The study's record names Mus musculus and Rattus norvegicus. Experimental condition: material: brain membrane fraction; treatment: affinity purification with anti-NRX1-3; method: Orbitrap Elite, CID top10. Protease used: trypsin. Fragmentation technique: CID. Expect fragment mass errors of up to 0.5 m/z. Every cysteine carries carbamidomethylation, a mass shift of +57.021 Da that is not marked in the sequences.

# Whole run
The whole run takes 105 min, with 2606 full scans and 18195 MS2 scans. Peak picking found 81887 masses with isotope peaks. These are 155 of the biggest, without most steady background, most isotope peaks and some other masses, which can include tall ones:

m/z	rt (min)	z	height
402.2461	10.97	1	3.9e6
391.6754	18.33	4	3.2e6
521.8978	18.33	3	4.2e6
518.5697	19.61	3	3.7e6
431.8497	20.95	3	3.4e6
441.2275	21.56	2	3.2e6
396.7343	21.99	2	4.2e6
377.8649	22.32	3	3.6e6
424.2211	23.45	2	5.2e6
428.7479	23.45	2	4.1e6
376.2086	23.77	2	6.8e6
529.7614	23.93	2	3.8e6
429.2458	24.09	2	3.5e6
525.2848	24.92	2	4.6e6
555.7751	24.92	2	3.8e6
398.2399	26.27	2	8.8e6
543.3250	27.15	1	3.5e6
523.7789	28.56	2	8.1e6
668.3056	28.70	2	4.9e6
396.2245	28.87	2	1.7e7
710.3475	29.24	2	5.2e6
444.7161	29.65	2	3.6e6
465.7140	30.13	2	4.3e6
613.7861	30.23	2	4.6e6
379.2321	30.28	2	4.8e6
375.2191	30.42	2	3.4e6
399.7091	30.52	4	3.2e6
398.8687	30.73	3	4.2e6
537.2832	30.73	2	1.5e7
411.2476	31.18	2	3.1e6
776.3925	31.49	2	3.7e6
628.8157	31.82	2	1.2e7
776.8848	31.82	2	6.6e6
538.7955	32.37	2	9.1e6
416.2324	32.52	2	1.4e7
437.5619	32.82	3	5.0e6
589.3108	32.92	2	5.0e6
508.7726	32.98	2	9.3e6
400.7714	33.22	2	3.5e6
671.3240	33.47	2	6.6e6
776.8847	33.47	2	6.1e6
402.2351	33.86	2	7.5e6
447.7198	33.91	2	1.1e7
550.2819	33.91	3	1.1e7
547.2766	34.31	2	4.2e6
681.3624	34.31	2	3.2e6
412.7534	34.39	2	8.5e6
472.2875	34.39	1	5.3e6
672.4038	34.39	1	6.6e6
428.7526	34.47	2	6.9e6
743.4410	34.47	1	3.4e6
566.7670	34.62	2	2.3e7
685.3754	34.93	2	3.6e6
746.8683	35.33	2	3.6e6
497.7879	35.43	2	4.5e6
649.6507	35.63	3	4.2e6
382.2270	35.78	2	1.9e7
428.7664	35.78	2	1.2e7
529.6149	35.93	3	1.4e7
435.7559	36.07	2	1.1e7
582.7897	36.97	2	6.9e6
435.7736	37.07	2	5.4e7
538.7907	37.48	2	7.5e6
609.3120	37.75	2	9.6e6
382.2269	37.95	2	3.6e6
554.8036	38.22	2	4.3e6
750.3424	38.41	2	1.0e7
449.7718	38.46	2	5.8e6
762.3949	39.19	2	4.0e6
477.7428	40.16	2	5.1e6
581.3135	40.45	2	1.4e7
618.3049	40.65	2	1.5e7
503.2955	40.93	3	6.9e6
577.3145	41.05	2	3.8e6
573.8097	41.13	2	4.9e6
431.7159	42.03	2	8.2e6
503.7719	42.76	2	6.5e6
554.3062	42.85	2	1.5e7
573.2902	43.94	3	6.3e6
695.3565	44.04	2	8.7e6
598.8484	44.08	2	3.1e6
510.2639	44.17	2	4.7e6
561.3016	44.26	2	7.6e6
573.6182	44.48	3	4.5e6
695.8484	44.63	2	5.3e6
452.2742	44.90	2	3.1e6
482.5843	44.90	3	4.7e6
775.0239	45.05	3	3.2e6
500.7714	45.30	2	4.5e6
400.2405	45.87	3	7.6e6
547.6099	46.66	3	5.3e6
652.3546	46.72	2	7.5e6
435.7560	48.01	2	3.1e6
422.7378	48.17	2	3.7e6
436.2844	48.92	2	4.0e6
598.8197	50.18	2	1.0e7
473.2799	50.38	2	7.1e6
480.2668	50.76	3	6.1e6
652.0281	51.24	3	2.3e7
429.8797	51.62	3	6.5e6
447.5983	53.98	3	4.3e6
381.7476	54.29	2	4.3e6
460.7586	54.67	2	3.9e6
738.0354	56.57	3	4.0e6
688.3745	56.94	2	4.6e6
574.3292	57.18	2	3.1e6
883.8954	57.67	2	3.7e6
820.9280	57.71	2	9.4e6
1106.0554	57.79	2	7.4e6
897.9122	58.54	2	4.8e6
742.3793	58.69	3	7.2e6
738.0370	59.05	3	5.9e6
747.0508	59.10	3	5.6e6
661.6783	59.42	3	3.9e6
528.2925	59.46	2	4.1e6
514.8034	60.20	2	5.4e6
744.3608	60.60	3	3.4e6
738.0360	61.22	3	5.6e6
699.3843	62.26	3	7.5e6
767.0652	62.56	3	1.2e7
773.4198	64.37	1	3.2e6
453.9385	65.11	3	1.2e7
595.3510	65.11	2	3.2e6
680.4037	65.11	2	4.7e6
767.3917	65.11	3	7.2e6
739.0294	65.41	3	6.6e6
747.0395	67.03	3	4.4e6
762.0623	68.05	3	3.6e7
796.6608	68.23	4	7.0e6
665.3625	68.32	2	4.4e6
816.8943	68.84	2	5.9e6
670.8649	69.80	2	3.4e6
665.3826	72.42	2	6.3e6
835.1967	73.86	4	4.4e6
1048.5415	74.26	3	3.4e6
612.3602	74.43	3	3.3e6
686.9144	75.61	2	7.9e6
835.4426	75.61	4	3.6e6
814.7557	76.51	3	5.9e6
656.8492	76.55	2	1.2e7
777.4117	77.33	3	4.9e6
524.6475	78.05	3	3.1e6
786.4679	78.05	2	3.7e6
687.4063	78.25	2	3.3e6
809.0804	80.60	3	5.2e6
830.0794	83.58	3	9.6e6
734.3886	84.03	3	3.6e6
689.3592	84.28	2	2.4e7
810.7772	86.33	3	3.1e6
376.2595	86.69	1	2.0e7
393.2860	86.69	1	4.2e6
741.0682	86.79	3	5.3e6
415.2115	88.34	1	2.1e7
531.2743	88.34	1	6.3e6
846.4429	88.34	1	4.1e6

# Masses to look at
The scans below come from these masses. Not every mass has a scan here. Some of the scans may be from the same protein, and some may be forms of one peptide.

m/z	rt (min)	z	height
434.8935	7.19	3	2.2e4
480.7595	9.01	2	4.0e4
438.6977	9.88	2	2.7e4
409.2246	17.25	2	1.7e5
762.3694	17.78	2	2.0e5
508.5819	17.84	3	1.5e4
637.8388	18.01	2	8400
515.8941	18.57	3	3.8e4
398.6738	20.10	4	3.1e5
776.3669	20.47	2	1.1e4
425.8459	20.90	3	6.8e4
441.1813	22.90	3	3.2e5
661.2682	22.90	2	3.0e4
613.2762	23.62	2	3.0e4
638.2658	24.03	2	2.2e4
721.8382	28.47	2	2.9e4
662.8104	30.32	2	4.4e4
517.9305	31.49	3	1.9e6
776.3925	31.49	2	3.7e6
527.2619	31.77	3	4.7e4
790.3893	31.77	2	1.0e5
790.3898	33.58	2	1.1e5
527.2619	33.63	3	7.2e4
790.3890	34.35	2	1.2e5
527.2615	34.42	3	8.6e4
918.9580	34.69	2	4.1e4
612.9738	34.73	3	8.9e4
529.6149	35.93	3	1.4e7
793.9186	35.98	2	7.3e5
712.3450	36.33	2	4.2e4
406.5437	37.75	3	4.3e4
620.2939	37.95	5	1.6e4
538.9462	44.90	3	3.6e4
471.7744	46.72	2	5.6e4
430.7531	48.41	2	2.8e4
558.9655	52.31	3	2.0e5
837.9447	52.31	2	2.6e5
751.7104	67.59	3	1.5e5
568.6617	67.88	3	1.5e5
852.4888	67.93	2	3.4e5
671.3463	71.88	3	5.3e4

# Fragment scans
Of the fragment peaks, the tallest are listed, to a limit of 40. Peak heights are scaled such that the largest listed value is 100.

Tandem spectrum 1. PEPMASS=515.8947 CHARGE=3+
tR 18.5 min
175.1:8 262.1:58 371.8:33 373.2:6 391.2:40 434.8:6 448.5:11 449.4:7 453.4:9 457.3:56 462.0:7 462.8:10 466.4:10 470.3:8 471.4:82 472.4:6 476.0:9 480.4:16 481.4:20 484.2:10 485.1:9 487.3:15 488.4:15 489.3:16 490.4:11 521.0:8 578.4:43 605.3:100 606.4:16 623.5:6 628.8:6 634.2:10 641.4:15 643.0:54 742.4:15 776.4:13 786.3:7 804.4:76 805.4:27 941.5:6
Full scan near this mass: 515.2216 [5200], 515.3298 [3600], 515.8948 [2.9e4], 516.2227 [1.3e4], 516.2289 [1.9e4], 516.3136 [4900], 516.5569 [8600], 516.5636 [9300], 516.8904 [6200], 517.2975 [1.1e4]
Proposed peptide: NRDEGS[Dehydrated]YHVDESR [40%]; else NRD[Dehydrated]EGSYHVDESR [25%]; else NRDE[Dehydrated]GSYHVDESR [20%]
The site of the modification is ambiguous.
Protein: Neurexin-1 (Nrxn1, Q9CS84)
Peak annotations under the best match:
| m/z | ion |
|---|---|
| 175.1 | y1 |
| 262.1 | y2 |
| 371.8 | y6^2+ |
| 373.2 | y3-H2O |
| 391.2 | y3 |
| 453.4 | y7^2+ |
| 471.4 | b8^2+ |
| 521.0 | b9^2+ |
| 578.4 | b10^2+ |
| 605.3 | y5 |
| 606.4 | y5 M+1 |
| 641.4 | b6 |
| 643.0 | b11^2+ |
| 742.4 | y6 |
| 804.4 | b7 |
| 805.4 | b7 M+1 |
| 941.5 | b8 |

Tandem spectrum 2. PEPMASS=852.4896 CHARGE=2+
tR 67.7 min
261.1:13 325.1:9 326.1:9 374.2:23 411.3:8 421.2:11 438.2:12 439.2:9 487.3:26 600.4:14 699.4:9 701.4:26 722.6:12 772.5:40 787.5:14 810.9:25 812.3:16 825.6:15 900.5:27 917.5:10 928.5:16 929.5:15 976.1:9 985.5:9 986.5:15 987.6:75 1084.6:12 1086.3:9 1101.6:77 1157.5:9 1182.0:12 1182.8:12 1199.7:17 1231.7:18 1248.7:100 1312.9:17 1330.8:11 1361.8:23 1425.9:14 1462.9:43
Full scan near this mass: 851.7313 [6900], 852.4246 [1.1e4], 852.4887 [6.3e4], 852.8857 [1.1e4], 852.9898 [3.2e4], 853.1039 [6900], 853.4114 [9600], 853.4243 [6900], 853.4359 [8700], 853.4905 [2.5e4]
Proposed peptide: QLTIFNSQATIIIGGK [99%]
Protein: Neurexin-1 (Nrxn1, Q9CS84)
Peak annotations:
| m/z | ion |
|---|---|
| 261.1 | y3 |
| 325.1 | b3-H2O |
| 374.2 | y4 |
| 438.2 | b4-H2O |
| 487.3 | y5 |
| 600.4 | y6 |
| 699.4 | b6-H2O |
| 701.4 | y7 |
| 772.5 | y8 |
| 787.5 | b7-NH3 |
| 900.5 | y9 |
| 985.5 | b9-H2O |
| 986.5 | b9-NH3 |
| 987.6 | y10 |
| 1084.6 | y11-NH3 |
| 1101.6 | y11 |
| 1199.7 | b11-H2O |
| 1231.7 | y12-NH3 |
| 1248.7 | y12 |
| 1330.8 | b12 |
| 1361.8 | y13 |
| 1425.9 | b13-H2O |
| 1462.9 | y14 |

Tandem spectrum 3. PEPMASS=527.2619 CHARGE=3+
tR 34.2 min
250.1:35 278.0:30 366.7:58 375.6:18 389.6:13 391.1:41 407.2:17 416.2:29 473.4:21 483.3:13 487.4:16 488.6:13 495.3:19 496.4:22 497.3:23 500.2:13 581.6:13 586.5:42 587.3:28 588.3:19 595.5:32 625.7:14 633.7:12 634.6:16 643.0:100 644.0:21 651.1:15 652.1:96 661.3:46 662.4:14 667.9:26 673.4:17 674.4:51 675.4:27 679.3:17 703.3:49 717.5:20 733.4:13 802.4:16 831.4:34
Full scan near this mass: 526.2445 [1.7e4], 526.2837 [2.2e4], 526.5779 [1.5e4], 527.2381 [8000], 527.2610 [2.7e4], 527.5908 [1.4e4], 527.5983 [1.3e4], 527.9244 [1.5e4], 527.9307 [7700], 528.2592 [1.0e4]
Proposed peptide: NYIS[Formyl]NSAQSNGAVVK [35%]; else NYISNS[Formyl]AQSNGAVVK [30%]; else another sequence or form [35%]
The site of the modification is ambiguous.
Protein: Neurexin-1 (Nrxn1, Q9CS84) (or a close relative), if the peptide is right
Peak annotations under the best match:
| m/z | ion |
|---|---|
| 250.1 | a2 |
| 278.0 | b2 |
| 389.6 | b7^2+ |
| 391.1 | b3 |
| 416.2 | y4 |
| 473.4 | y5 |
| 497.3 | b9^2+ |
| 595.5 | y12^2+ |
| 652.1 | y13^2+ |
| 667.9 | b13^2+ |
| 674.4 | y7 |
| 675.4 | y7 M+1 |
| 717.5 | b14^2+ |
| 733.4 | y14^2+ |
| 802.4 | y8 |

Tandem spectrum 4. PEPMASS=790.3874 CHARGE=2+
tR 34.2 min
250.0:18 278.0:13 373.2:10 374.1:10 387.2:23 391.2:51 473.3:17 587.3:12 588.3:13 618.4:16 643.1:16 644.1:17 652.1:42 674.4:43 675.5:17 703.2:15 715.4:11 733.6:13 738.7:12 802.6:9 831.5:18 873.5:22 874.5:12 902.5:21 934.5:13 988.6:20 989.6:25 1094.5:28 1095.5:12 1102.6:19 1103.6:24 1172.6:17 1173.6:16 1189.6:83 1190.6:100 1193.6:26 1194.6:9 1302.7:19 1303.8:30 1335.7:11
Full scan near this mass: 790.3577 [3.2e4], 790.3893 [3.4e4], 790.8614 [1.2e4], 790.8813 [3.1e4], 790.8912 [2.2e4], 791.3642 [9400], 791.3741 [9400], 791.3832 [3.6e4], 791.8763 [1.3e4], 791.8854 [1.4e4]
Proposed peptide: NYISNS[Formyl]AQSNGAVVK [90%]
Protein: Neurexin-1 (Nrxn1, Q9CS84) (or a close relative)
Peak annotations:
| m/z | ion |
|---|---|
| 250.0 | a2 |
| 278.0 | b2 |
| 373.2 | b3-H2O |
| 391.2 | b3 |
| 473.3 | y5 |
| 587.3 | y6 |
| 652.1 | y13^2+ |
| 674.4 | y7 |
| 675.5 | y7 M+1 |
| 733.6 | y14^2+ |
| 802.6 | y8 |
| 873.5 | y9 |
| 874.5 | y9 M+1 |
| 988.6 | y10 |
| 1102.6 | y11 |
| 1172.6 | y12-NH3 |
| 1189.6 | y12 |
| 1302.7 | y13 |

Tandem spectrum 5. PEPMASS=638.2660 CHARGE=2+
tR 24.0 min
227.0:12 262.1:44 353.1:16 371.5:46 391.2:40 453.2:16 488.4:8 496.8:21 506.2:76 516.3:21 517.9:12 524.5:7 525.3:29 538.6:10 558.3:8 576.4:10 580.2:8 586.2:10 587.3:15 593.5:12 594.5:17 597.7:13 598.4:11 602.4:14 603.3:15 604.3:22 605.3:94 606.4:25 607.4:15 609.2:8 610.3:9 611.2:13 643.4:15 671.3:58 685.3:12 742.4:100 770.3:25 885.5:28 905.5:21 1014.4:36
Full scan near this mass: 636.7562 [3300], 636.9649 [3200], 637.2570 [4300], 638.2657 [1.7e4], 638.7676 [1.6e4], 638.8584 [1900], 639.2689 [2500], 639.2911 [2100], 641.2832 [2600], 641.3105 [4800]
Proposed peptide: D[Dehydrated]EGSYHVDESR [50%]; else DE[Dehydrated]GSYHVDESR [35%]
The site of the modification is ambiguous.
Protein: Neurexin-1 (Nrxn1, Q9CS84)
Peak annotations under the best match:
| m/z | ion |
|---|---|
| 227.0 | b2 |
| 262.1 | y2 |
| 353.1 | b4-H2O |
| 371.5 | y6^2+ |
| 391.2 | y3 |
| 453.2 | y7^2+ |
| 496.8 | y8^2+ |
| 506.2 | y4 |
| 516.3 | y9-H2O^2+ or b5-H2O |
| 525.3 | y9^2+ |
| 587.3 | y5-H2O |
| 605.3 | y5 |
| 606.4 | y5 M+1 |
| 671.3 | b6 |
| 742.4 | y6 |
| 770.3 | b7 |
| 885.5 | b8 |
| 905.5 | y7 |
| 1014.4 | b9 |

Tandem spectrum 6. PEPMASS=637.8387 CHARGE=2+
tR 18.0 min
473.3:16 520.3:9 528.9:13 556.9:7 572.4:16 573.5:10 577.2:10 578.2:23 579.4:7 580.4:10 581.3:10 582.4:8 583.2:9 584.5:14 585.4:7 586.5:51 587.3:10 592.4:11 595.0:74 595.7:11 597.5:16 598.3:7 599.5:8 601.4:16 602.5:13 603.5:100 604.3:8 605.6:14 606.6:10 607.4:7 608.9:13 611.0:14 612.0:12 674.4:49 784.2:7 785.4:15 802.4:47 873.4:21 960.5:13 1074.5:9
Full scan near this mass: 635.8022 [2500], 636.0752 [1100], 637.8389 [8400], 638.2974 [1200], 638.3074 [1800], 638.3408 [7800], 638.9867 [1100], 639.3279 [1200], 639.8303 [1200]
Compared with scan 4, this peptide measures about 305.10 Da lighter. Shared peaks include scan 4's y6, y7 and y9. Shifted by that mass, divided by the ion's charge: scan 4's y14^2+ to 581.3 (y12^2+ here).
Proposed peptide: ISNSAQSNGAVVK [99%]
Protein: Neurexin-1 (Nrxn1, Q9CS84) (or a close relative)
Peak annotations:
| m/z | ion |
|---|---|
| 473.3 | b5 or y5 |
| 581.3 | y12^2+ |
| 583.2 | b6-H2O |
| 587.3 | y6 |
| 601.4 | b6 |
| 674.4 | y7 |
| 784.2 | b8-H2O |
| 785.4 | b8-NH3 or y8-NH3 |
| 802.4 | y8 or b8 |
| 873.4 | y9 |
| 960.5 | y10 |
| 1074.5 | y11 |

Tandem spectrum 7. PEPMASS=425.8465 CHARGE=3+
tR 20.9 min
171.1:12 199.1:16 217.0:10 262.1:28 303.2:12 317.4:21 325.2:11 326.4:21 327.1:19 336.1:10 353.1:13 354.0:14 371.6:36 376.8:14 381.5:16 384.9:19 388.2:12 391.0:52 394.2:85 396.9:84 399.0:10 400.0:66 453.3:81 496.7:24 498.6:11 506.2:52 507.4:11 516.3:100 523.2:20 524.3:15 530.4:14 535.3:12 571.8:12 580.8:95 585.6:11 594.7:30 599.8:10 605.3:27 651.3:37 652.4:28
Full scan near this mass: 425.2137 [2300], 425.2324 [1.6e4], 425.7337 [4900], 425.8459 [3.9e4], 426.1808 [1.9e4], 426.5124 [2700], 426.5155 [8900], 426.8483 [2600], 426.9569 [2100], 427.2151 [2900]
Proposed peptide: DEGS[Dehydrated]YHVDESR [65%]; else DE[Dehydrated]GSYHVDESR [15%]; else another sequence or form [20%]
The site of the modification is ambiguous.
Protein: Neurexin-1 (Nrxn1, Q9CS84), if the peptide is right
Peak annotations under the best match:
| m/z | ion |
|---|---|
| 217.0 | a2 |
| 262.1 | y2 |
| 303.2 | y5^2+ |
| 327.1 | b6-H2O^2+ |
| 336.1 | b6^2+ |
| 353.1 | b4-H2O |
| 371.6 | y6^2+ |
| 376.8 | b7-H2O^2+ |
| 391.0 | y3 |
| 453.3 | y7^2+ |
| 506.2 | y4 |
| 516.3 | y9^2+ |
| 580.8 | y10^2+ |
| 605.3 | y5 |

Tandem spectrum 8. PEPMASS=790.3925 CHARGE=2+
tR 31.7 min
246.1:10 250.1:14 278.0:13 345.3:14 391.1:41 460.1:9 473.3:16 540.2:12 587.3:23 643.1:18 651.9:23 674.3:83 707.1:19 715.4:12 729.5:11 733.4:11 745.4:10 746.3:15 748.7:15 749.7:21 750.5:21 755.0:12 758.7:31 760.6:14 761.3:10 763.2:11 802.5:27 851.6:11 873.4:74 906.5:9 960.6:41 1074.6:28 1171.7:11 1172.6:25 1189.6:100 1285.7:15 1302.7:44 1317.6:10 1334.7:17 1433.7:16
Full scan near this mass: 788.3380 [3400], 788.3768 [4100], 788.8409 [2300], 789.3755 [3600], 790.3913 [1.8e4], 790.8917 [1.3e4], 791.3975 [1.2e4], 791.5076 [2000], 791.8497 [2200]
The same precursor as scan 4, but 3 min earlier. A modification may sit on another residue here, which would move the fragments between the two sites. Shared peaks include that scan's y6, y7, y8, y9, y12, y13, y13^2+ and y14^2+.
Proposed peptide: NYIS[Formyl]NSAQSNGAVVK [90%]
Protein: Neurexin-1 (Nrxn1, Q9CS84) (or a close relative)
Peak annotations:
| m/z | ion |
|---|---|
| 246.1 | y2 |
| 250.1 | a2 |
| 278.0 | b2 |
| 345.3 | y3 |
| 391.1 | b3 |
| 473.3 | y5 |
| 587.3 | y6 |
| 651.9 | y13^2+ |
| 674.3 | y7 |
| 733.4 | y14^2+ |
| 761.3 | b7-NH3 |
| 802.5 | y8 |
| 873.4 | y9 |
| 906.5 | b8 |
| 960.6 | y10 |
| 1074.6 | y11 |
| 1171.7 | y12-H2O |
| 1172.6 | y12-NH3 |
| 1189.6 | y12 |
| 1285.7 | y13-NH3 |
| 1302.7 | y13 |
| 1317.6 | b13-NH3 |
| 1334.7 | b13 |
| 1433.7 | b14 |

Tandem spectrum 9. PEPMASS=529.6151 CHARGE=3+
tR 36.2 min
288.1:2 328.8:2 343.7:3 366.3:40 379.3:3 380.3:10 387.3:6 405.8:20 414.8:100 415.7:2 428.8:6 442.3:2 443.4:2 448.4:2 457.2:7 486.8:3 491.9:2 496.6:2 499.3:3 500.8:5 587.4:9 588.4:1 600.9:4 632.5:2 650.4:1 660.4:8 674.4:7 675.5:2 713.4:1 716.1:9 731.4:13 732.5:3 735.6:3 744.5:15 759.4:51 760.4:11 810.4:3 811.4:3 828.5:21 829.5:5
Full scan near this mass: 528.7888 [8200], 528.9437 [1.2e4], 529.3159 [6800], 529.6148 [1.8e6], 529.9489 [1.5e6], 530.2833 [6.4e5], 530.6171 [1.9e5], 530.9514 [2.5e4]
Proposed peptide: VGGREPYPGSAEVIR [99%]
Protein: Neurexin-1 (Nrxn1, Q9CS84)
Peak annotations:
| m/z | ion |
|---|---|
| 366.3 | y7^2+ |
| 380.3 | b7^2+ |
| 387.3 | y3 |
| 405.8 | y8-H2O^2+ |
| 414.8 | y8^2+ |
| 428.8 | b8^2+ |
| 457.2 | b9^2+ |
| 500.8 | b10^2+ |
| 587.4 | y5 |
| 588.4 | y5 M+1 |
| 674.4 | y6 |
| 675.5 | y6 M+1 |
| 716.1 | y13^2+ |
| 731.4 | y7 |
| 732.5 | y7 M+1 |
| 744.5 | y14^2+ |
| 759.4 | b7 |
| 760.4 | b7 M+1 |
| 828.5 | y8 |
| 829.5 | y8 M+1 |

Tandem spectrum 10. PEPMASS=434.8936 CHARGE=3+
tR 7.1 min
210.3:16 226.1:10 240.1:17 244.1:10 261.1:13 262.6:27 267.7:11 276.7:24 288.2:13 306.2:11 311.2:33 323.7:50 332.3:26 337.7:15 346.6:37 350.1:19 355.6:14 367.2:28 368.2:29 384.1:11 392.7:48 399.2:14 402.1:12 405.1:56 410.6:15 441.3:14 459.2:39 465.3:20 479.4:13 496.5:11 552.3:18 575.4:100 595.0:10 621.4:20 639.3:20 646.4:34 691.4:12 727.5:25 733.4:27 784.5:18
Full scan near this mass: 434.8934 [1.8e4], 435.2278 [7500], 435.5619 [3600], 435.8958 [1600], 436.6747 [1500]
Proposed peptide: EKQPSSAKS[Formyl]ANK [45%]; else EKQPSSAK[Formyl]SANK [45%]
The site of the modification is ambiguous.
Protein: Neurexin-1 (Nrxn1, Q9CS84)
Peak annotations under the best match:
| m/z | ion |
|---|---|
| 240.1 | b2-H2O |
| 261.1 | y2 |
| 323.7 | y6^2+ |
| 332.3 | y3 |
| 367.2 | y7^2+ |
| 368.2 | b3-H2O |
| 410.6 | y8^2+ |
| 459.2 | y9^2+ |
| 465.3 | b4-H2O |
| 552.3 | b5-H2O |
| 575.4 | y5 |
| 646.4 | y6 |
| 733.4 | y7 |

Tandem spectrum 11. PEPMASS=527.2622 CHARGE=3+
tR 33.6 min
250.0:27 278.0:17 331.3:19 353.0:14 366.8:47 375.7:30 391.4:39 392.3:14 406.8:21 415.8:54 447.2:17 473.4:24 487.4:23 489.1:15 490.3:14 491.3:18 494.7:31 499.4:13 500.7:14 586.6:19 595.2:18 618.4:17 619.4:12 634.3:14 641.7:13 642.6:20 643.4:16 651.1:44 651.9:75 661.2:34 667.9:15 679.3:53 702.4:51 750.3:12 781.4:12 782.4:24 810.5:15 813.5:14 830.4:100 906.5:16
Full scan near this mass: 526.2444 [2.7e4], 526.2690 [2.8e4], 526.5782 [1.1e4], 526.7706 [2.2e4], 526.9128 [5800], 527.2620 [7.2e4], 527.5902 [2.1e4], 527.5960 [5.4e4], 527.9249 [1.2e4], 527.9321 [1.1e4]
The same neutral mass as scan 4, at another charge. A modification may sit on another residue here, which would move the fragments between the two sites. Shared peaks include scan 4's b2, y5 and y13^2+.
Proposed peptide: NYISNSAQS[Formyl]NGAVVK [85%]; else another sequence or form [15%]
Protein: Neurexin-1 (Nrxn1, Q9CS84) (or a close relative)
Peak annotations:
| m/z | ion |
|---|---|
| 278.0 | b2 |
| 366.8 | b7-H2O^2+ |
| 375.7 | b7^2+ |
| 415.8 | y8^2+ |
| 473.4 | y5 |
| 494.7 | y10^2+ |
| 595.2 | y12^2+ |
| 618.4 | b12^2+ |
| 651.9 | y13^2+ |
| 667.9 | b13^2+ |
| 679.3 | b6 |
| 702.4 | y7 |
| 750.3 | b7 |
| 813.5 | y8-NH3 |
| 830.4 | y8 |

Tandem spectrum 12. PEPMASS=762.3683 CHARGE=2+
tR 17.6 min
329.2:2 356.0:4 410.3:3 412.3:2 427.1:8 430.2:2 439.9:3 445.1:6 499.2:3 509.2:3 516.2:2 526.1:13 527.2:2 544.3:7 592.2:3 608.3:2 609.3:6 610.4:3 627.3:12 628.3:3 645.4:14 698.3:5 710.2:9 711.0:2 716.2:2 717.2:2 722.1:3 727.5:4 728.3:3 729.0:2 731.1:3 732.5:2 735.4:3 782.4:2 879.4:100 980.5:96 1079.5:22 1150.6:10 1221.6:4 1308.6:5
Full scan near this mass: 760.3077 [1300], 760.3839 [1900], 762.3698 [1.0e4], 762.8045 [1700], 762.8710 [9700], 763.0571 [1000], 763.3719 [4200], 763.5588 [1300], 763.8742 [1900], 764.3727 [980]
Proposed peptide: SQSAAVTPSSSTSSAR [99%]
Protein: Proteasomal ubiquitin receptor ADRM1 (Adrm1, Q9JKV1)
Peak annotations:
| m/z | ion |
|---|---|
| 356.0 | b4-H2O |
| 427.1 | b5-H2O |
| 445.1 | b5 |
| 516.2 | a6 |
| 526.1 | b6-H2O |
| 544.3 | b6 |
| 608.3 | y6 |
| 627.3 | b7-H2O |
| 645.4 | b7 |
| 782.4 | y8 |
| 879.4 | y9 |
| 980.5 | y10 |
| 1079.5 | y11 |
| 1150.6 | y12 |
| 1221.6 | y13 |
| 1308.6 | y14 |

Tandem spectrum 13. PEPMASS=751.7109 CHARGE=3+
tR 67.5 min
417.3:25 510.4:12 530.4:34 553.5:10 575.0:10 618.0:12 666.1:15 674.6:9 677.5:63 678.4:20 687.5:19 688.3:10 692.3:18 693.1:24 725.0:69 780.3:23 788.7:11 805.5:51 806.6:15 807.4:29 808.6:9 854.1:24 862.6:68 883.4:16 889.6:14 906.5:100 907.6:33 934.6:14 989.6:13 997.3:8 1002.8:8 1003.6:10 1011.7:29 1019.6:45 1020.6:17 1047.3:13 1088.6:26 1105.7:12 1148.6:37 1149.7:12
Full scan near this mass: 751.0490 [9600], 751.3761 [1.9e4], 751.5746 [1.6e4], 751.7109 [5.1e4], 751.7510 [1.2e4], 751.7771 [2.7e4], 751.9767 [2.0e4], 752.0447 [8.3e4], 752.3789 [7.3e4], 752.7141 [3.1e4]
Proposed peptide: no reliable match

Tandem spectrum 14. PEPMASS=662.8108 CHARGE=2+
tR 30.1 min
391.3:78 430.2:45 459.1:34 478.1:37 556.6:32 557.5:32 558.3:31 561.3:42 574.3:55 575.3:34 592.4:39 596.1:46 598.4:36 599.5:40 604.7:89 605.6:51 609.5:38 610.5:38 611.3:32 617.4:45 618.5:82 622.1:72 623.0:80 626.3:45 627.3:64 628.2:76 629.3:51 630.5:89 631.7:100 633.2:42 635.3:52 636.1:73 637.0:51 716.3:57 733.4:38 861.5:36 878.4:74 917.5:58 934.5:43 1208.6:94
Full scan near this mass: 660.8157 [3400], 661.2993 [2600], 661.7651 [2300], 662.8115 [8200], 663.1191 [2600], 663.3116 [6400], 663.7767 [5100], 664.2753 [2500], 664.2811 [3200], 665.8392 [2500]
Against scan 4, the neutral mass is about 255.15 Da lighter. Recurring here: scan 4's b3. Moved by the same mass: that scan's y10 to 733.4 (y8 here), y12 to 934.5 (y10 here).
Proposed peptide: NYISNSAQSNGAV [70%]; else another sequence or form [30%]
Protein: Neurexin-1 (Nrxn1, Q9CS84) (or a close relative), if the peptide is right
Peak annotations:
| m/z | ion |
|---|---|
| 391.3 | b3 |
| 478.1 | b4 |
| 574.3 | b5-H2O |
| 592.4 | b5 |
| 733.4 | y8 |
| 878.4 | b8 |
| 934.5 | y10 |

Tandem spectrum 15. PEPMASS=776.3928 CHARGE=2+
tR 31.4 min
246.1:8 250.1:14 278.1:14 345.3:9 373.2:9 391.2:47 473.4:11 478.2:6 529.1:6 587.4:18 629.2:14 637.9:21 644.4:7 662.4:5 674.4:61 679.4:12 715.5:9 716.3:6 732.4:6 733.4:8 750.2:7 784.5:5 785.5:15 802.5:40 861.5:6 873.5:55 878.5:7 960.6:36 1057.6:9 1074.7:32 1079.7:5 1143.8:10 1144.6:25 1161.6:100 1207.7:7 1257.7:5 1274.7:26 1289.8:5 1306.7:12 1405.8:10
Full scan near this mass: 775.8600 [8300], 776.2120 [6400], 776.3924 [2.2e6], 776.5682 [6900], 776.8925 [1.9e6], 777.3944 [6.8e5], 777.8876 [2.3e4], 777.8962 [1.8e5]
Against scan 4, this peptide measures about 27.99 Da lighter. Shared peaks include that scan's b2, b3, y5, y6, y7, y8 and y9. Shifted by that mass, divided by the ion's charge: scan 4's y10 to 960.6, y11 to 1074.7, y12 to 1161.6, y13 to 1274.7, y13^2+ to 637.9.
Proposed peptide: NYISNSAQSNGAVVK [99%]
Protein: Neurexin-1 (Nrxn1, Q9CS84) (or a close relative)
Peak annotations:
| m/z | ion |
|---|---|
| 246.1 | y2 |
| 250.1 | a2 |
| 278.1 | b2 |
| 345.3 | y3 |
| 373.2 | b3-H2O |
| 391.2 | b3 |
| 473.4 | y5 |
| 478.2 | b4 |
| 529.1 | y11-H2O^2+ |
| 587.4 | y6 |
| 629.2 | y13-H2O^2+ |
| 637.9 | y13^2+ |
| 662.4 | b6-NH3 |
| 674.4 | y7 |
| 679.4 | b6 |
| 732.4 | b7-H2O |
| 733.4 | b7-NH3 |
| 784.5 | y8-H2O |
| 785.5 | y8-NH3 |
| 802.5 | y8 |
| 861.5 | b8-NH3 |
| 873.5 | y9 |
| 878.5 | b8 |
| 960.6 | y10 |
| 1057.6 | y11-NH3 |
| 1074.7 | y11 |
| 1079.7 | b10 |
| 1144.6 | y12-NH3 |
| 1161.6 | y12 |
| 1207.7 | b12 |
| 1257.7 | y13-NH3 |
| 1274.7 | y13 |
| 1289.8 | b13-NH3 |
| 1306.7 | b13 |
| 1405.8 | b14 |

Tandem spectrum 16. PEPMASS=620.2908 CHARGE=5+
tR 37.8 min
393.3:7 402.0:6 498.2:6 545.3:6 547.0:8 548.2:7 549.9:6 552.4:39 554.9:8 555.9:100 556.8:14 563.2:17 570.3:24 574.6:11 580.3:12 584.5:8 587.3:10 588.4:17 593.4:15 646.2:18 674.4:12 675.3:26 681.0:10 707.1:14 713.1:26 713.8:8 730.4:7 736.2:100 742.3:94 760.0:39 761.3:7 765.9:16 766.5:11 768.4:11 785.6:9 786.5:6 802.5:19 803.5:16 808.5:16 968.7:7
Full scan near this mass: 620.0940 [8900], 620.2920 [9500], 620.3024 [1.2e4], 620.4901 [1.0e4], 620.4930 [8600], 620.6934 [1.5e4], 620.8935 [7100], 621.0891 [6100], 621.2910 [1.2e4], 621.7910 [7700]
Proposed peptide: NRDEGSYHVDESRNYISNSAQSN[Deamidated]GAVVK [70%]; else another sequence or form [30%]
Protein: Neurexin-1 (Nrxn1, Q9CS84), if the peptide is right
Peak annotations:
| m/z | ion |
|---|---|
| 498.2 | b4-NH3 |
| 570.3 | y6-H2O or y16^3+ |
| 587.3 | b10^2+ |
| 588.4 | y6 |
| 646.2 | b16^3+ |
| 675.3 | y7 |
| 681.0 | y19^3+ |
| 713.1 | b18^3+ |
| 742.3 | b19^3+ |
| 765.9 | b20^3+ |
| 968.7 | b16^2+ |

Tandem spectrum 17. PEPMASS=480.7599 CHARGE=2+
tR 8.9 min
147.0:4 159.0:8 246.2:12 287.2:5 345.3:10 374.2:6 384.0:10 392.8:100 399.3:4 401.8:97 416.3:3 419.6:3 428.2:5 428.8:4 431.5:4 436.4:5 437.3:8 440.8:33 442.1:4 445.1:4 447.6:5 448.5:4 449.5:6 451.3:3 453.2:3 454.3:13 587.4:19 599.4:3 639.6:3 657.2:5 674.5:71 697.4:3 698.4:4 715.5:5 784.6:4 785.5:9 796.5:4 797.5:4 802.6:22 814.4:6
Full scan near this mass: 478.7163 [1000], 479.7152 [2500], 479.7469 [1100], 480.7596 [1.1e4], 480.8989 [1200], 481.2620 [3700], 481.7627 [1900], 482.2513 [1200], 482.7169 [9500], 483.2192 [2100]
Against scan 6, this peptide measures about 314.16 Da lighter. The peaks in common include that scan's y6 and y7. Moved by the same mass: scan 6's b6 to 287.2 (b3 here).
Proposed peptide: SAQSNGAVVK [99%]
Protein: Neurexin-1 (Nrxn1, Q9CS84) (or a close relative)
Peak annotations:
| m/z | ion |
|---|---|
| 147.0 | y1 |
| 159.0 | b2 |
| 246.2 | y2 |
| 287.2 | b3 |
| 345.3 | y3 |
| 374.2 | b4 |
| 392.8 | y8-H2O^2+ |
| 399.3 | y4-NH3 |
| 401.8 | y8^2+ |
| 416.3 | y4 |
| 437.3 | y9^2+ |
| 587.4 | y6 |
| 599.4 | b7-NH3 |
| 674.5 | y7 |
| 697.4 | b8-H2O |
| 698.4 | b8-NH3 |
| 796.5 | b9-H2O |
| 797.5 | b9-NH3 |
| 802.6 | y8 |
| 814.4 | b9 |

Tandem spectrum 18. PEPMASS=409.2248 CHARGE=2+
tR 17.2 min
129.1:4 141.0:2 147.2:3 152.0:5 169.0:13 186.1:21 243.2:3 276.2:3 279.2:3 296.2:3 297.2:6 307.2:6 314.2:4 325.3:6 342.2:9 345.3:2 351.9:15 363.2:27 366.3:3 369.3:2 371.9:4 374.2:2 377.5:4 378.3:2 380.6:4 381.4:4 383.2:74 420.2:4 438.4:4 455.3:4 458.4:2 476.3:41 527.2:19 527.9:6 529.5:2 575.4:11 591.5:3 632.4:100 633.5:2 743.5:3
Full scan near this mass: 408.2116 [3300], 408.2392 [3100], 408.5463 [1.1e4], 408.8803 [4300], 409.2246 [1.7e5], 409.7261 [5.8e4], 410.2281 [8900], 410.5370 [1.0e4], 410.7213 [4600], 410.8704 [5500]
Proposed peptide: GQGVLSEK [99%]
Protein: Receptor expression-enhancing protein 2 (Reep2, Q8VCD6)
Peak annotations:
| m/z | ion |
|---|---|
| 129.1 | y1-H2O |
| 147.2 | y1 |
| 169.0 | b2-NH3 |
| 186.1 | b2 |
| 243.2 | b3 |
| 276.2 | y2 |
| 314.2 | a4 |
| 325.3 | b4-NH3 |
| 342.2 | b4 |
| 363.2 | y3 |
| 455.3 | b5 |
| 458.4 | y4-H2O |
| 476.3 | y4 |
| 575.4 | y5 |
| 632.4 | y6 |
| 633.5 | y6 M+1 |
| 743.5 | y7-NH3 |

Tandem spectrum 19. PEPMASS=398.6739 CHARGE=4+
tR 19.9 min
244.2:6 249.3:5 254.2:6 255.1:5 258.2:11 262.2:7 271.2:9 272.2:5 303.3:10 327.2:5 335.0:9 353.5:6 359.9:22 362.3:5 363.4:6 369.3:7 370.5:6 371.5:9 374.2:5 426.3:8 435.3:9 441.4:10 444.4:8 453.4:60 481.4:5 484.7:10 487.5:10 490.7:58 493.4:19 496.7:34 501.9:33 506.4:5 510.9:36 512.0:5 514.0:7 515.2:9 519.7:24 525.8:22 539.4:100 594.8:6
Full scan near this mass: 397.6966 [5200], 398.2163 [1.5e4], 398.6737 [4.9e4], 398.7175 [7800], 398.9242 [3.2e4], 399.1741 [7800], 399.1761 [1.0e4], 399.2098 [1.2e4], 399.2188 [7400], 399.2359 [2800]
Proposed peptide: NRDEGS[Formyl]YHVDESR [75%]; else [Formyl]-NRDEGSYHVDESR [5%]; else another sequence or form [20%]
The site of the modification is ambiguous.
Protein: Neurexin-1 (Nrxn1, Q9CS84), if the peptide is right
Peak annotations under the best match:
| m/z | ion |
|---|---|
| 244.2 | y2-H2O |
| 258.2 | b4^2+ |
| 262.2 | y2 |
| 271.2 | b2 |
| 303.3 | y5^2+ |
| 374.2 | y3-NH3 |
| 441.4 | y11^3+ |
| 444.4 | b11^3+ or y7-H2O^2+ |
| 453.4 | y7^2+ |
| 493.4 | y12^3+ |
| 506.4 | y4 |
| 510.9 | y8^2+ |
| 515.2 | b4 |
| 539.4 | y9^2+ |

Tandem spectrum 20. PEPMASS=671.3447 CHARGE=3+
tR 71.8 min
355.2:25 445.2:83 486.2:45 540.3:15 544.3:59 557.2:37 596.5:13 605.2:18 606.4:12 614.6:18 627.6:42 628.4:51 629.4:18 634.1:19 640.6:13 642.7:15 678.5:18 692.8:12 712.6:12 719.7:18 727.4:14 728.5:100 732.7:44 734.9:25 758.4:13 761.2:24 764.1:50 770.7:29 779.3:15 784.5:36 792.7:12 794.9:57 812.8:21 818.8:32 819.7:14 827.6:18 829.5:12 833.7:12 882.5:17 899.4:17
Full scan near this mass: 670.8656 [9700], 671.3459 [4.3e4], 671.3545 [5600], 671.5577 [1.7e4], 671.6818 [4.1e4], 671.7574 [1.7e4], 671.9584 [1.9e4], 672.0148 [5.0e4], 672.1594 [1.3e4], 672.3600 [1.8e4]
Proposed peptide: [Formyl]-VLNMAAENDANIAIVGNVR [40%]; else another sequence or form [60%]
Protein: Neurexin-1 (Nrxn1, Q9CS84), if the peptide is right
Peak annotations:
| m/z | ion |
|---|---|
| 355.2 | b3 |
| 445.2 | y4 |
| 486.2 | b4 |
| 540.3 | b5-NH3 |
| 544.3 | y5 |
| 557.2 | b5 |
| 628.4 | b6 or y12^2+ |
| 678.5 | b13^2+ |
| 692.8 | y13^2+ |
| 728.5 | y7 |
| 734.9 | b14^2+ |
| 764.1 | y15^2+ |
| 784.5 | b15^2+ |
| 829.5 | y16^2+ |

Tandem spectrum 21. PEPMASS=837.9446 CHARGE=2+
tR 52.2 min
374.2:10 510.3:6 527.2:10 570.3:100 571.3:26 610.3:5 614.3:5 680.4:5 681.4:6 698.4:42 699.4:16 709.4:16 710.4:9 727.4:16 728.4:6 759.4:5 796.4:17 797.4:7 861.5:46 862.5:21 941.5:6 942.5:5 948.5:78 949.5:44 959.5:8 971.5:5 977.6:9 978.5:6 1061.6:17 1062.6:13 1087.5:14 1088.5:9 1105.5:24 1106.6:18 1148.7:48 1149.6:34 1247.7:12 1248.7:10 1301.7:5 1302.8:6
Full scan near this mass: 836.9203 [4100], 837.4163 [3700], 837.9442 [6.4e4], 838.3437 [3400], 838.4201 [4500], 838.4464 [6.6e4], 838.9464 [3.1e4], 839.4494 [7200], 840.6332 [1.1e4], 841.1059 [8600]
Proposed peptide: GELQVSLSYQPVAQR [99%]
Protein: Synaptotagmin-11 (Syt11, Q9R0N3)
Peak annotations:
| m/z | ion |
|---|---|
| 374.2 | y3 |
| 510.3 | b5-NH3 |
| 527.2 | b5 |
| 570.3 | y5 |
| 571.3 | y5 M+1 |
| 614.3 | b6 |
| 680.4 | y6-H2O |
| 681.4 | y6-NH3 |
| 698.4 | y6 |
| 699.4 | y6 M+1 |
| 709.4 | b7-H2O |
| 727.4 | b7 |
| 728.4 | b7 M+1 |
| 796.4 | b8-H2O |
| 861.5 | y7 |
| 862.5 | y7 M+1 |
| 948.5 | y8 |
| 949.5 | y8 M+1 |
| 959.5 | b9-H2O |
| 977.6 | b9 |
| 978.5 | b9 M+1 |
| 1061.6 | y9 |
| 1062.6 | y9 M+1 |
| 1087.5 | b10-H2O |
| 1105.5 | b10 |
| 1106.6 | b10 M+1 |
| 1148.7 | y10 |
| 1149.6 | y10 M+1 |
| 1247.7 | y11 |
| 1248.7 | y11 M+1 |
| 1301.7 | b12 |

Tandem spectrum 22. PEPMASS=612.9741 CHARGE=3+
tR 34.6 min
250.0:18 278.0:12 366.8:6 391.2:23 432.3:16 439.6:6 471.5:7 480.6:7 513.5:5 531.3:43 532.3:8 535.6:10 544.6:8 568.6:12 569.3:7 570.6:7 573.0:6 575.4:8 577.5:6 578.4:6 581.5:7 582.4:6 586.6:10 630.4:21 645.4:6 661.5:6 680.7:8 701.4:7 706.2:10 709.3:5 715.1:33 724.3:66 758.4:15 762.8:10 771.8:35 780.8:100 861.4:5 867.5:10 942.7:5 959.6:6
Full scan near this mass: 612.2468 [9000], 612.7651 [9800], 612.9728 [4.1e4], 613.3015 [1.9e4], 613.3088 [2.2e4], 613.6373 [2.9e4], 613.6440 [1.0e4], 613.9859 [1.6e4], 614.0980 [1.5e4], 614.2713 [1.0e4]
Compared with scan 8, this peptide measures about 257.13 Da heavier. Shared peaks include scan 8's b2 and b3. Shifted by that mass, divided by the ion's charge: that scan's y13^2+ to 780.8 (y15^2+ here).
Proposed peptide: NYISNSAQSNGAVVK[Formyl]EK [85%]; else another sequence or form [15%]
Protein: Neurexin-1 (Nrxn1, Q9CS84) (or a close relative)
Peak annotations:
| m/z | ion |
|---|---|
| 278.0 | b2 |
| 391.2 | b3 |
| 432.3 | y3 |
| 531.3 | y4 |
| 532.3 | y4 M+1 |
| 630.4 | y5 |
| 680.7 | y13^2+ |
| 701.4 | y6 |
| 715.1 | y14-H2O^2+ |
| 724.3 | y14^2+ |
| 758.4 | y7 |
| 780.8 | y15^2+ |
| 861.4 | b8-NH3 |
| 959.6 | y9 |

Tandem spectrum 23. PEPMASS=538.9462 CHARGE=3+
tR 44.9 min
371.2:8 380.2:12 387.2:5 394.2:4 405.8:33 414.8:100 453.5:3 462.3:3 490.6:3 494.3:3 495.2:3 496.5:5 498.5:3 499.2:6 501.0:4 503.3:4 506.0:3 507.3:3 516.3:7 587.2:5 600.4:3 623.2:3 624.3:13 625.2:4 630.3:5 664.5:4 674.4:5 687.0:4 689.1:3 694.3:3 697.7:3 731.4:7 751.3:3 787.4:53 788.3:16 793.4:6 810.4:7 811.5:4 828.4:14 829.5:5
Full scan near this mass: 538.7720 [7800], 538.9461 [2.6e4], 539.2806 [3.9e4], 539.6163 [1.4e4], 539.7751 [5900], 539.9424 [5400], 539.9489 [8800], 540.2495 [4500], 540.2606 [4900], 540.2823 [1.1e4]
Compared with scan 9, the neutral mass is about 27.99 Da heavier. Shared peaks include that scan's y3, y5, y6, y7, y8 and y8^2+. Shifted by that mass, divided by the ion's charge: that scan's b7 to 787.4, b7^2+ to 394.2.
Proposed peptide: [Formyl]-VGGREPYPGSAEVIR [80%]; else another sequence or form [20%]
Protein: Neurexin-1 (Nrxn1, Q9CS84), if the peptide is right
Peak annotations:
| m/z | ion |
|---|---|
| 380.2 | b4-H2O |
| 387.2 | y3 |
| 394.2 | b7^2+ |
| 405.8 | y8-H2O^2+ |
| 414.8 | y8^2+ |
| 516.3 | y4 |
| 587.2 | y5 |
| 624.3 | b6 |
| 625.2 | b6 M+1 |
| 674.4 | y6 |
| 731.4 | y7 |
| 787.4 | b7 |
| 788.3 | b7 M+1 |
| 828.4 | y8 |
| 829.5 | y8 M+1 |

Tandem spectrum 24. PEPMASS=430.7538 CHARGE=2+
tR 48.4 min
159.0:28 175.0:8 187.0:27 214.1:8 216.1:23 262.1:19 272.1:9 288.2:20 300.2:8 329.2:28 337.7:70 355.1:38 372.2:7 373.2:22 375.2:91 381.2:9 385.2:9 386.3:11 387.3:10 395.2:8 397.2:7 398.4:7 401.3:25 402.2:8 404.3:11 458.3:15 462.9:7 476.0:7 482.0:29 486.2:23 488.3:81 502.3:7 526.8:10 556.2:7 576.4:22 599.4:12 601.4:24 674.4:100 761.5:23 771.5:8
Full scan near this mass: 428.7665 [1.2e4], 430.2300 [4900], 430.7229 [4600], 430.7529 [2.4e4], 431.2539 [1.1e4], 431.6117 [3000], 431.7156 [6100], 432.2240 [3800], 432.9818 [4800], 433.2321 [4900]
Proposed peptide: VSWIISR [99%]
Protein: Receptor expression-enhancing protein 2 (Reep2, Q8VCD6) (or a close relative)
Peak annotations:
| m/z | ion |
|---|---|
| 159.0 | immonium W |
| 175.0 | y1 |
| 187.0 | b2 |
| 262.1 | y2 |
| 337.7 | y5^2+ |
| 355.1 | b3-H2O |
| 372.2 | y6-H2O^2+ |
| 373.2 | b3 |
| 375.2 | y3 |
| 381.2 | y6^2+ |
| 458.3 | a4 |
| 486.2 | b4 |
| 488.3 | y4 |
| 599.4 | b5 |
| 674.4 | y5 |
| 761.5 | y6 |

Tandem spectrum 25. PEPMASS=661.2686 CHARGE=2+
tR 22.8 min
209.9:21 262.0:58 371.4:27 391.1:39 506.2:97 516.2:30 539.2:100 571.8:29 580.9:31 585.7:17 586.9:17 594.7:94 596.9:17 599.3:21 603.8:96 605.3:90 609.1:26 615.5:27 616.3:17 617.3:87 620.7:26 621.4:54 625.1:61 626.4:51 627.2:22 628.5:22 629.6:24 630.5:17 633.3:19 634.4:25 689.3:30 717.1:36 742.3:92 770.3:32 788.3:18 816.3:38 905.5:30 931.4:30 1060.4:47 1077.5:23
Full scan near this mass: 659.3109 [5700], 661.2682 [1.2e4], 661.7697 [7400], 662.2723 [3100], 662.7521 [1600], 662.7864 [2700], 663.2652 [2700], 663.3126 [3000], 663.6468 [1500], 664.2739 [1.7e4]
Proposed peptide: DEGS[Formyl]YHVDESR [85%]; else another sequence or form [15%]
Protein: Neurexin-1 (Nrxn1, Q9CS84)
Peak annotations:
| m/z | ion |
|---|---|
| 262.0 | y2 |
| 391.1 | y3 |
| 506.2 | y4 |
| 539.2 | y9^2+ |
| 603.8 | y10^2+ |
| 605.3 | y5 |
| 717.1 | b6 |
| 742.3 | y6 |
| 788.3 | a7 |
| 816.3 | b7 |
| 905.5 | y7 |
| 931.4 | b8 |
| 1060.4 | b9 |
| 1077.5 | y9 |

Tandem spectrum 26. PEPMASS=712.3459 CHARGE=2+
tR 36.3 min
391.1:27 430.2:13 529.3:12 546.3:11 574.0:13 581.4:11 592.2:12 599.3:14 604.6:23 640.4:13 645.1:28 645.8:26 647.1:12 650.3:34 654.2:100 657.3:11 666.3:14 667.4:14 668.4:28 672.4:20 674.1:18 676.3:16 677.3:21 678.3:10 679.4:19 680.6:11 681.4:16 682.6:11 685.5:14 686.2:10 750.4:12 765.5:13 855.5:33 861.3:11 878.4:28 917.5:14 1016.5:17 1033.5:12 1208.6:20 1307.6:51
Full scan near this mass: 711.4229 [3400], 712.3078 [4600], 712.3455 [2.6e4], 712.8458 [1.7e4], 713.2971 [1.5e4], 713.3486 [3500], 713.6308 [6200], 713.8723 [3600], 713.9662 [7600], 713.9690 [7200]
Compared with scan 15, this peptide measures about 128.09 Da lighter. Recurring here: that scan's b3, b6 and b8. Shifted by that mass: that scan's y7 to 546.3 (y6 here), y8 to 674.1 (y7 here), y12 to 1033.5 (y11 here).
Proposed peptide: NYISNSAQSNGAVV [90%]
Protein: Neurexin-1 (Nrxn1, Q9CS84) (or a close relative)
Peak annotations:
| m/z | ion |
|---|---|
| 391.1 | b3 |
| 529.3 | y6-NH3 |
| 546.3 | y6 |
| 592.2 | b5 |
| 657.3 | y7-NH3 |
| 674.1 | y7 |
| 679.4 | b6 |
| 680.6 | b6 M+1 |
| 750.4 | b7 |
| 861.3 | b8-NH3 |
| 878.4 | b8 |
| 1016.5 | y11-NH3 |
| 1033.5 | y11 |

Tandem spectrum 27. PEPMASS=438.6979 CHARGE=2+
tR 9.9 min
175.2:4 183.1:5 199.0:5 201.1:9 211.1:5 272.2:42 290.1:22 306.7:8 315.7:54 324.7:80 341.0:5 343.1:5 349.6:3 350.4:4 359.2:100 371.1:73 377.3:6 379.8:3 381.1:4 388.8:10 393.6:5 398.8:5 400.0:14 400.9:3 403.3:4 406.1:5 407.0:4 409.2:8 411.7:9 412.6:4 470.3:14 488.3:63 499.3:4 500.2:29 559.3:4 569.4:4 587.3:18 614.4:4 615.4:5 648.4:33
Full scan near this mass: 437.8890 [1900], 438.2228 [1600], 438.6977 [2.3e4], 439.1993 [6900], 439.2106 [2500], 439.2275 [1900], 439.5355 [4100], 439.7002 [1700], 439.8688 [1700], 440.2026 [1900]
Proposed peptide: EVCESPR [99%]
Protein: Synaptotagmin-11 (Syt11, Q9R0N3)
Peak annotations:
| m/z | ion |
|---|---|
| 175.2 | y1 |
| 201.1 | a2 |
| 211.1 | b2-H2O |
| 272.2 | y2 |
| 324.7 | y5^2+ |
| 359.2 | y3 |
| 371.1 | b3-H2O |
| 470.3 | y4-H2O |
| 488.3 | y4 |
| 500.2 | b4-H2O |
| 587.3 | b5-H2O |
| 648.4 | y5 |

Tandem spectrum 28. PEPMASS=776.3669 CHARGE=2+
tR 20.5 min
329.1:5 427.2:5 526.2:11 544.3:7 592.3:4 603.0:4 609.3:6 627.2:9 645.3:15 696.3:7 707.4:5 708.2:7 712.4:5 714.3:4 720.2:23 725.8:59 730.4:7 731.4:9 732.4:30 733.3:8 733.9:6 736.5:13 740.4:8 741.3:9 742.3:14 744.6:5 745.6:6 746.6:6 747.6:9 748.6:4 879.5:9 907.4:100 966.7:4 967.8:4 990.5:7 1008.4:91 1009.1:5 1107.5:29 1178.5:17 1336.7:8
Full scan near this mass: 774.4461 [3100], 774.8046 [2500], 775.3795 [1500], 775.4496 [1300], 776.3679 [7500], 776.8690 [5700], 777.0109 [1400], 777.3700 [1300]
Proposed peptide: SQSAAVTPS[Formyl]SSTSSAR [5%]; else SQSAAVTPSS[Formyl]STSSAR [5%]; else SQSAAVTPSSS[Formyl]TSSAR [5%]; else SQSAAVTPSSSTS[Formyl]SAR [5%]; else another sequence or form [80%]
The site of the modification is ambiguous.
Protein: Proteasomal ubiquitin receptor ADRM1 (Adrm1, Q9JKV1), if the peptide is right
Peak annotations under the best match:
| m/z | ion |
|---|---|
| 427.2 | b5-H2O |
| 526.2 | b6-H2O |
| 544.3 | b6 |
| 627.2 | b7-H2O |
| 645.3 | b7 |
| 714.3 | a8 |
| 742.3 | b8 |
| 907.4 | y9 |
| 990.5 | y10-H2O |
| 1008.4 | y10 |
| 1107.5 | y11 |
| 1178.5 | y12 |
| 1336.7 | y14 |

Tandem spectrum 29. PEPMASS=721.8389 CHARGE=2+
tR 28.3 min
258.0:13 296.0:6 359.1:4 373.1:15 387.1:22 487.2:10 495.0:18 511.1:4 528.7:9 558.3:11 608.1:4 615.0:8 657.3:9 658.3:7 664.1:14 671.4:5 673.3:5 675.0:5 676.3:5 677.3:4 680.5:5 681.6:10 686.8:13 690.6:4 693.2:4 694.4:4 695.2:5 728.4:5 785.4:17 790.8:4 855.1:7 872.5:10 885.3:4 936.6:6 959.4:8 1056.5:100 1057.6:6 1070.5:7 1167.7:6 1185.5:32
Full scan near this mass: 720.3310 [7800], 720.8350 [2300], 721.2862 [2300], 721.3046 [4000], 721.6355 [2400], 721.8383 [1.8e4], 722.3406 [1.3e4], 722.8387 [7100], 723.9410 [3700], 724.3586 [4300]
Proposed peptide: PCEPSSGGLANPTR [99%]
Protein: Neurexin-1 (Nrxn1, Q9CS84)
Peak annotations:
| m/z | ion |
|---|---|
| 258.0 | b2 |
| 359.1 | a3 |
| 373.1 | y3 |
| 387.1 | b3 |
| 487.2 | y4 |
| 528.7 | y11^2+ |
| 558.3 | y5 |
| 658.3 | b6 |
| 671.4 | y6 |
| 673.3 | y13^2+ |
| 728.4 | y7 |
| 785.4 | y8 |
| 872.5 | y9 |
| 885.3 | b9 |
| 959.4 | y10 |
| 1056.5 | y11 |
| 1057.6 | y11 M+1 |
| 1070.5 | b11 |
| 1185.5 | y12 |

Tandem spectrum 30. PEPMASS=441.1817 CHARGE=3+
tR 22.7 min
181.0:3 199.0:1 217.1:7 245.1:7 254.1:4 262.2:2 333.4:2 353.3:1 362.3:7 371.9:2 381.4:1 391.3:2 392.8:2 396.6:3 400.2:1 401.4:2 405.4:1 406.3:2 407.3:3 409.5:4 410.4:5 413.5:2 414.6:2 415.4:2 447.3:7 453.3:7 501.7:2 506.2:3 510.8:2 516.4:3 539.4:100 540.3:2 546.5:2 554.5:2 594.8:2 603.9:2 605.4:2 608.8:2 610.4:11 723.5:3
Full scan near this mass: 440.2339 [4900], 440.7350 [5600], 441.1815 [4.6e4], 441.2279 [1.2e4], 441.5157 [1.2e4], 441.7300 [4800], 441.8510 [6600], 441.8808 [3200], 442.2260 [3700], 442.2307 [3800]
The same neutral mass as scan 25, at another charge and at about the same time. Recurring here: scan 25's y3, y4 and y9^2+.
Proposed peptide: DEGS[Formyl]YHVDESR [90%]
Protein: Neurexin-1 (Nrxn1, Q9CS84)
Peak annotations:
| m/z | ion |
|---|---|
| 217.1 | a2 |
| 245.1 | b2 |
| 371.9 | y6^2+ |
| 391.3 | y3 |
| 453.3 | y7^2+ |
| 506.2 | y4 |
| 510.8 | y8^2+ |
| 539.4 | y9^2+ |

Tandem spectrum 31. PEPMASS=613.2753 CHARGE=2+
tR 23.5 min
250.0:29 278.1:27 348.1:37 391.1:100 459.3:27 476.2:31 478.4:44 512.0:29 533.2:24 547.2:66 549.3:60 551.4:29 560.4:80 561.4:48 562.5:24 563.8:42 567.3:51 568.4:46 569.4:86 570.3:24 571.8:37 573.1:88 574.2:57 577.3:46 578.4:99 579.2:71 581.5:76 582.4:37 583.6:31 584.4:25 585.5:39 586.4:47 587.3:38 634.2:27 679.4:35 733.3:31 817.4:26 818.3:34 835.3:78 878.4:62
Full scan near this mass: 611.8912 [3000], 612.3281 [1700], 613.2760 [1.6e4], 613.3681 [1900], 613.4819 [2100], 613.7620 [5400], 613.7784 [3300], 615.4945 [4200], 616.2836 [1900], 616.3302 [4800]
Relative to scan 26, the neutral mass is about 198.14 Da lighter. The peaks in common include that scan's b3, b6 and b8. Moved by the same mass: that scan's y6 to 348.1 (y4 here), y7 to 476.2 (y5 here), y11 to 835.3 (y9 here).
Proposed peptide: NYISNSAQSNGA [99%]
Protein: Neurexin-1 (Nrxn1, Q9CS84) (or a close relative)
Peak annotations:
| m/z | ion |
|---|---|
| 250.0 | a2 |
| 278.1 | b2 |
| 348.1 | y4 |
| 391.1 | b3 |
| 476.2 | y5 |
| 478.4 | b4 |
| 547.2 | y6 |
| 634.2 | y7 |
| 679.4 | b6 |
| 817.4 | y9-H2O |
| 835.3 | y9 |
| 878.4 | b8 |

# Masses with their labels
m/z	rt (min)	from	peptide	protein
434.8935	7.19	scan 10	EKQPSSAKS[Formyl]ANK (site uncertain)	Nrxn1
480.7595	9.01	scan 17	SAQSNGAVVK	Nrxn1 (or a close relative)
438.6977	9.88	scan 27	EVCESPR	Syt11
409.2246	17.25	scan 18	GQGVLSEK	Reep2
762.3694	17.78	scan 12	SQSAAVTPSSSTSSAR	Adrm1
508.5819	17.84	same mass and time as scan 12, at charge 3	SQSAAVTPSSSTSSAR	Adrm1
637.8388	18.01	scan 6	ISNSAQSNGAVVK	Nrxn1 (or a close relative)
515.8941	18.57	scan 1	NRDEGS[Dehydrated]YHVDESR (site uncertain)	Nrxn1
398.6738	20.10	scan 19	NRDEGS[Formyl]YHVDESR (uncertain)	Nrxn1, if the peptide is right
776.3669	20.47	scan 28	SQSAAVTPS[Formyl]SSTSSAR (only a guess)	Adrm1, if the peptide is right
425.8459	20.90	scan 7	DEGS[Dehydrated]YHVDESR (uncertain)	Nrxn1, if the peptide is right
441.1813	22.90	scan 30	DEGS[Formyl]YHVDESR	Nrxn1
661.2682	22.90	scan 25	DEGS[Formyl]YHVDESR	Nrxn1
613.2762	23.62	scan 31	NYISNSAQSNGA	Nrxn1 (or a close relative)
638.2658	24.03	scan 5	D[Dehydrated]EGSYHVDESR (site uncertain)	Nrxn1
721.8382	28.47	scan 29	PCEPSSGGLANPTR	Nrxn1
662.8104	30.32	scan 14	NYISNSAQSNGAV (uncertain)	Nrxn1 (or a close relative), if the peptide is right
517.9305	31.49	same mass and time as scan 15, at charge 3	NYISNSAQSNGAVVK	Nrxn1 (or a close relative)
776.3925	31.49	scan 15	NYISNSAQSNGAVVK	Nrxn1 (or a close relative)
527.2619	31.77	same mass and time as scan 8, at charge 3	NYIS[Formyl]NSAQSNGAVVK	Nrxn1 (or a close relative)
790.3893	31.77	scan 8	NYIS[Formyl]NSAQSNGAVVK	Nrxn1 (or a close relative)
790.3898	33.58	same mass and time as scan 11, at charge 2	NYISNSAQS[Formyl]NGAVVK	Nrxn1 (or a close relative)
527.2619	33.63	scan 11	NYISNSAQS[Formyl]NGAVVK	Nrxn1 (or a close relative)
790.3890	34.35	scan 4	NYISNS[Formyl]AQSNGAVVK	Nrxn1 (or a close relative)
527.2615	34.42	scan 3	NYIS[Formyl]NSAQSNGAVVK (only a guess)	Nrxn1 (or a close relative), if the peptide is right
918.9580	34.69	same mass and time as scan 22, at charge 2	NYISNSAQSNGAVVK[Formyl]EK	Nrxn1 (or a close relative)
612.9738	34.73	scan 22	NYISNSAQSNGAVVK[Formyl]EK	Nrxn1 (or a close relative)
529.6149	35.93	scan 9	VGGREPYPGSAEVIR	Nrxn1
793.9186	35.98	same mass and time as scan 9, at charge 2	VGGREPYPGSAEVIR	Nrxn1
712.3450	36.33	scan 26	NYISNSAQSNGAVV	Nrxn1 (or a close relative)
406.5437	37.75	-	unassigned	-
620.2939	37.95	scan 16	NRDEGSYHVDESRNYISNSAQSN[Deamidated]GAVVK (uncertain)	Nrxn1, if the peptide is right
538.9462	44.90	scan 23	[Formyl]-VGGREPYPGSAEVIR (uncertain)	Nrxn1, if the peptide is right
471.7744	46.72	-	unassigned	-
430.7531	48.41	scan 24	VSWIISR	Reep2 (or a close relative)
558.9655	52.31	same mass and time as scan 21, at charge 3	GELQVSLSYQPVAQR	Syt11
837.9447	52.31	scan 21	GELQVSLSYQPVAQR	Syt11
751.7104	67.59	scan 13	unassigned	-
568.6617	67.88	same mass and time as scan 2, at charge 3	QLTIFNSQATIIIGGK	Nrxn1
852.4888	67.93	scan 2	QLTIFNSQATIIIGGK	Nrxn1
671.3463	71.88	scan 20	[Formyl]-VLNMAAENDANIAIVGNVR (only a guess)	Nrxn1, if the peptide is right

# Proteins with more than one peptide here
- Scans 1, 2, 4, 5, 6, 8, 9, 10, 11, 15, 17, 22, 25, 26, 29, 30 and 31: 12 peptides of Neurexin-1 (Nrxn1, Q9CS84). These scans cover residues 1279-1294, 1404-1432 and 1464-1503 of its 1514 residues. 6 of the peptides could also come from a close relative. Scans 3, 7, 14, 16, 19, 20 and 23 may belong here too.
- Scans 18 and 24: 2 peptides of Receptor expression-enhancing protein 2 (Reep2, Q8VCD6). These scans cover residues 2-8 and 140-147 of its 254 residues. 1 of the peptides could also come from a close relative.
- Scans 21 and 27: 2 peptides of Synaptotagmin-11 (Syt11, Q9R0N3). These scans cover residues 292-306 and 412-418 of its 430 residues.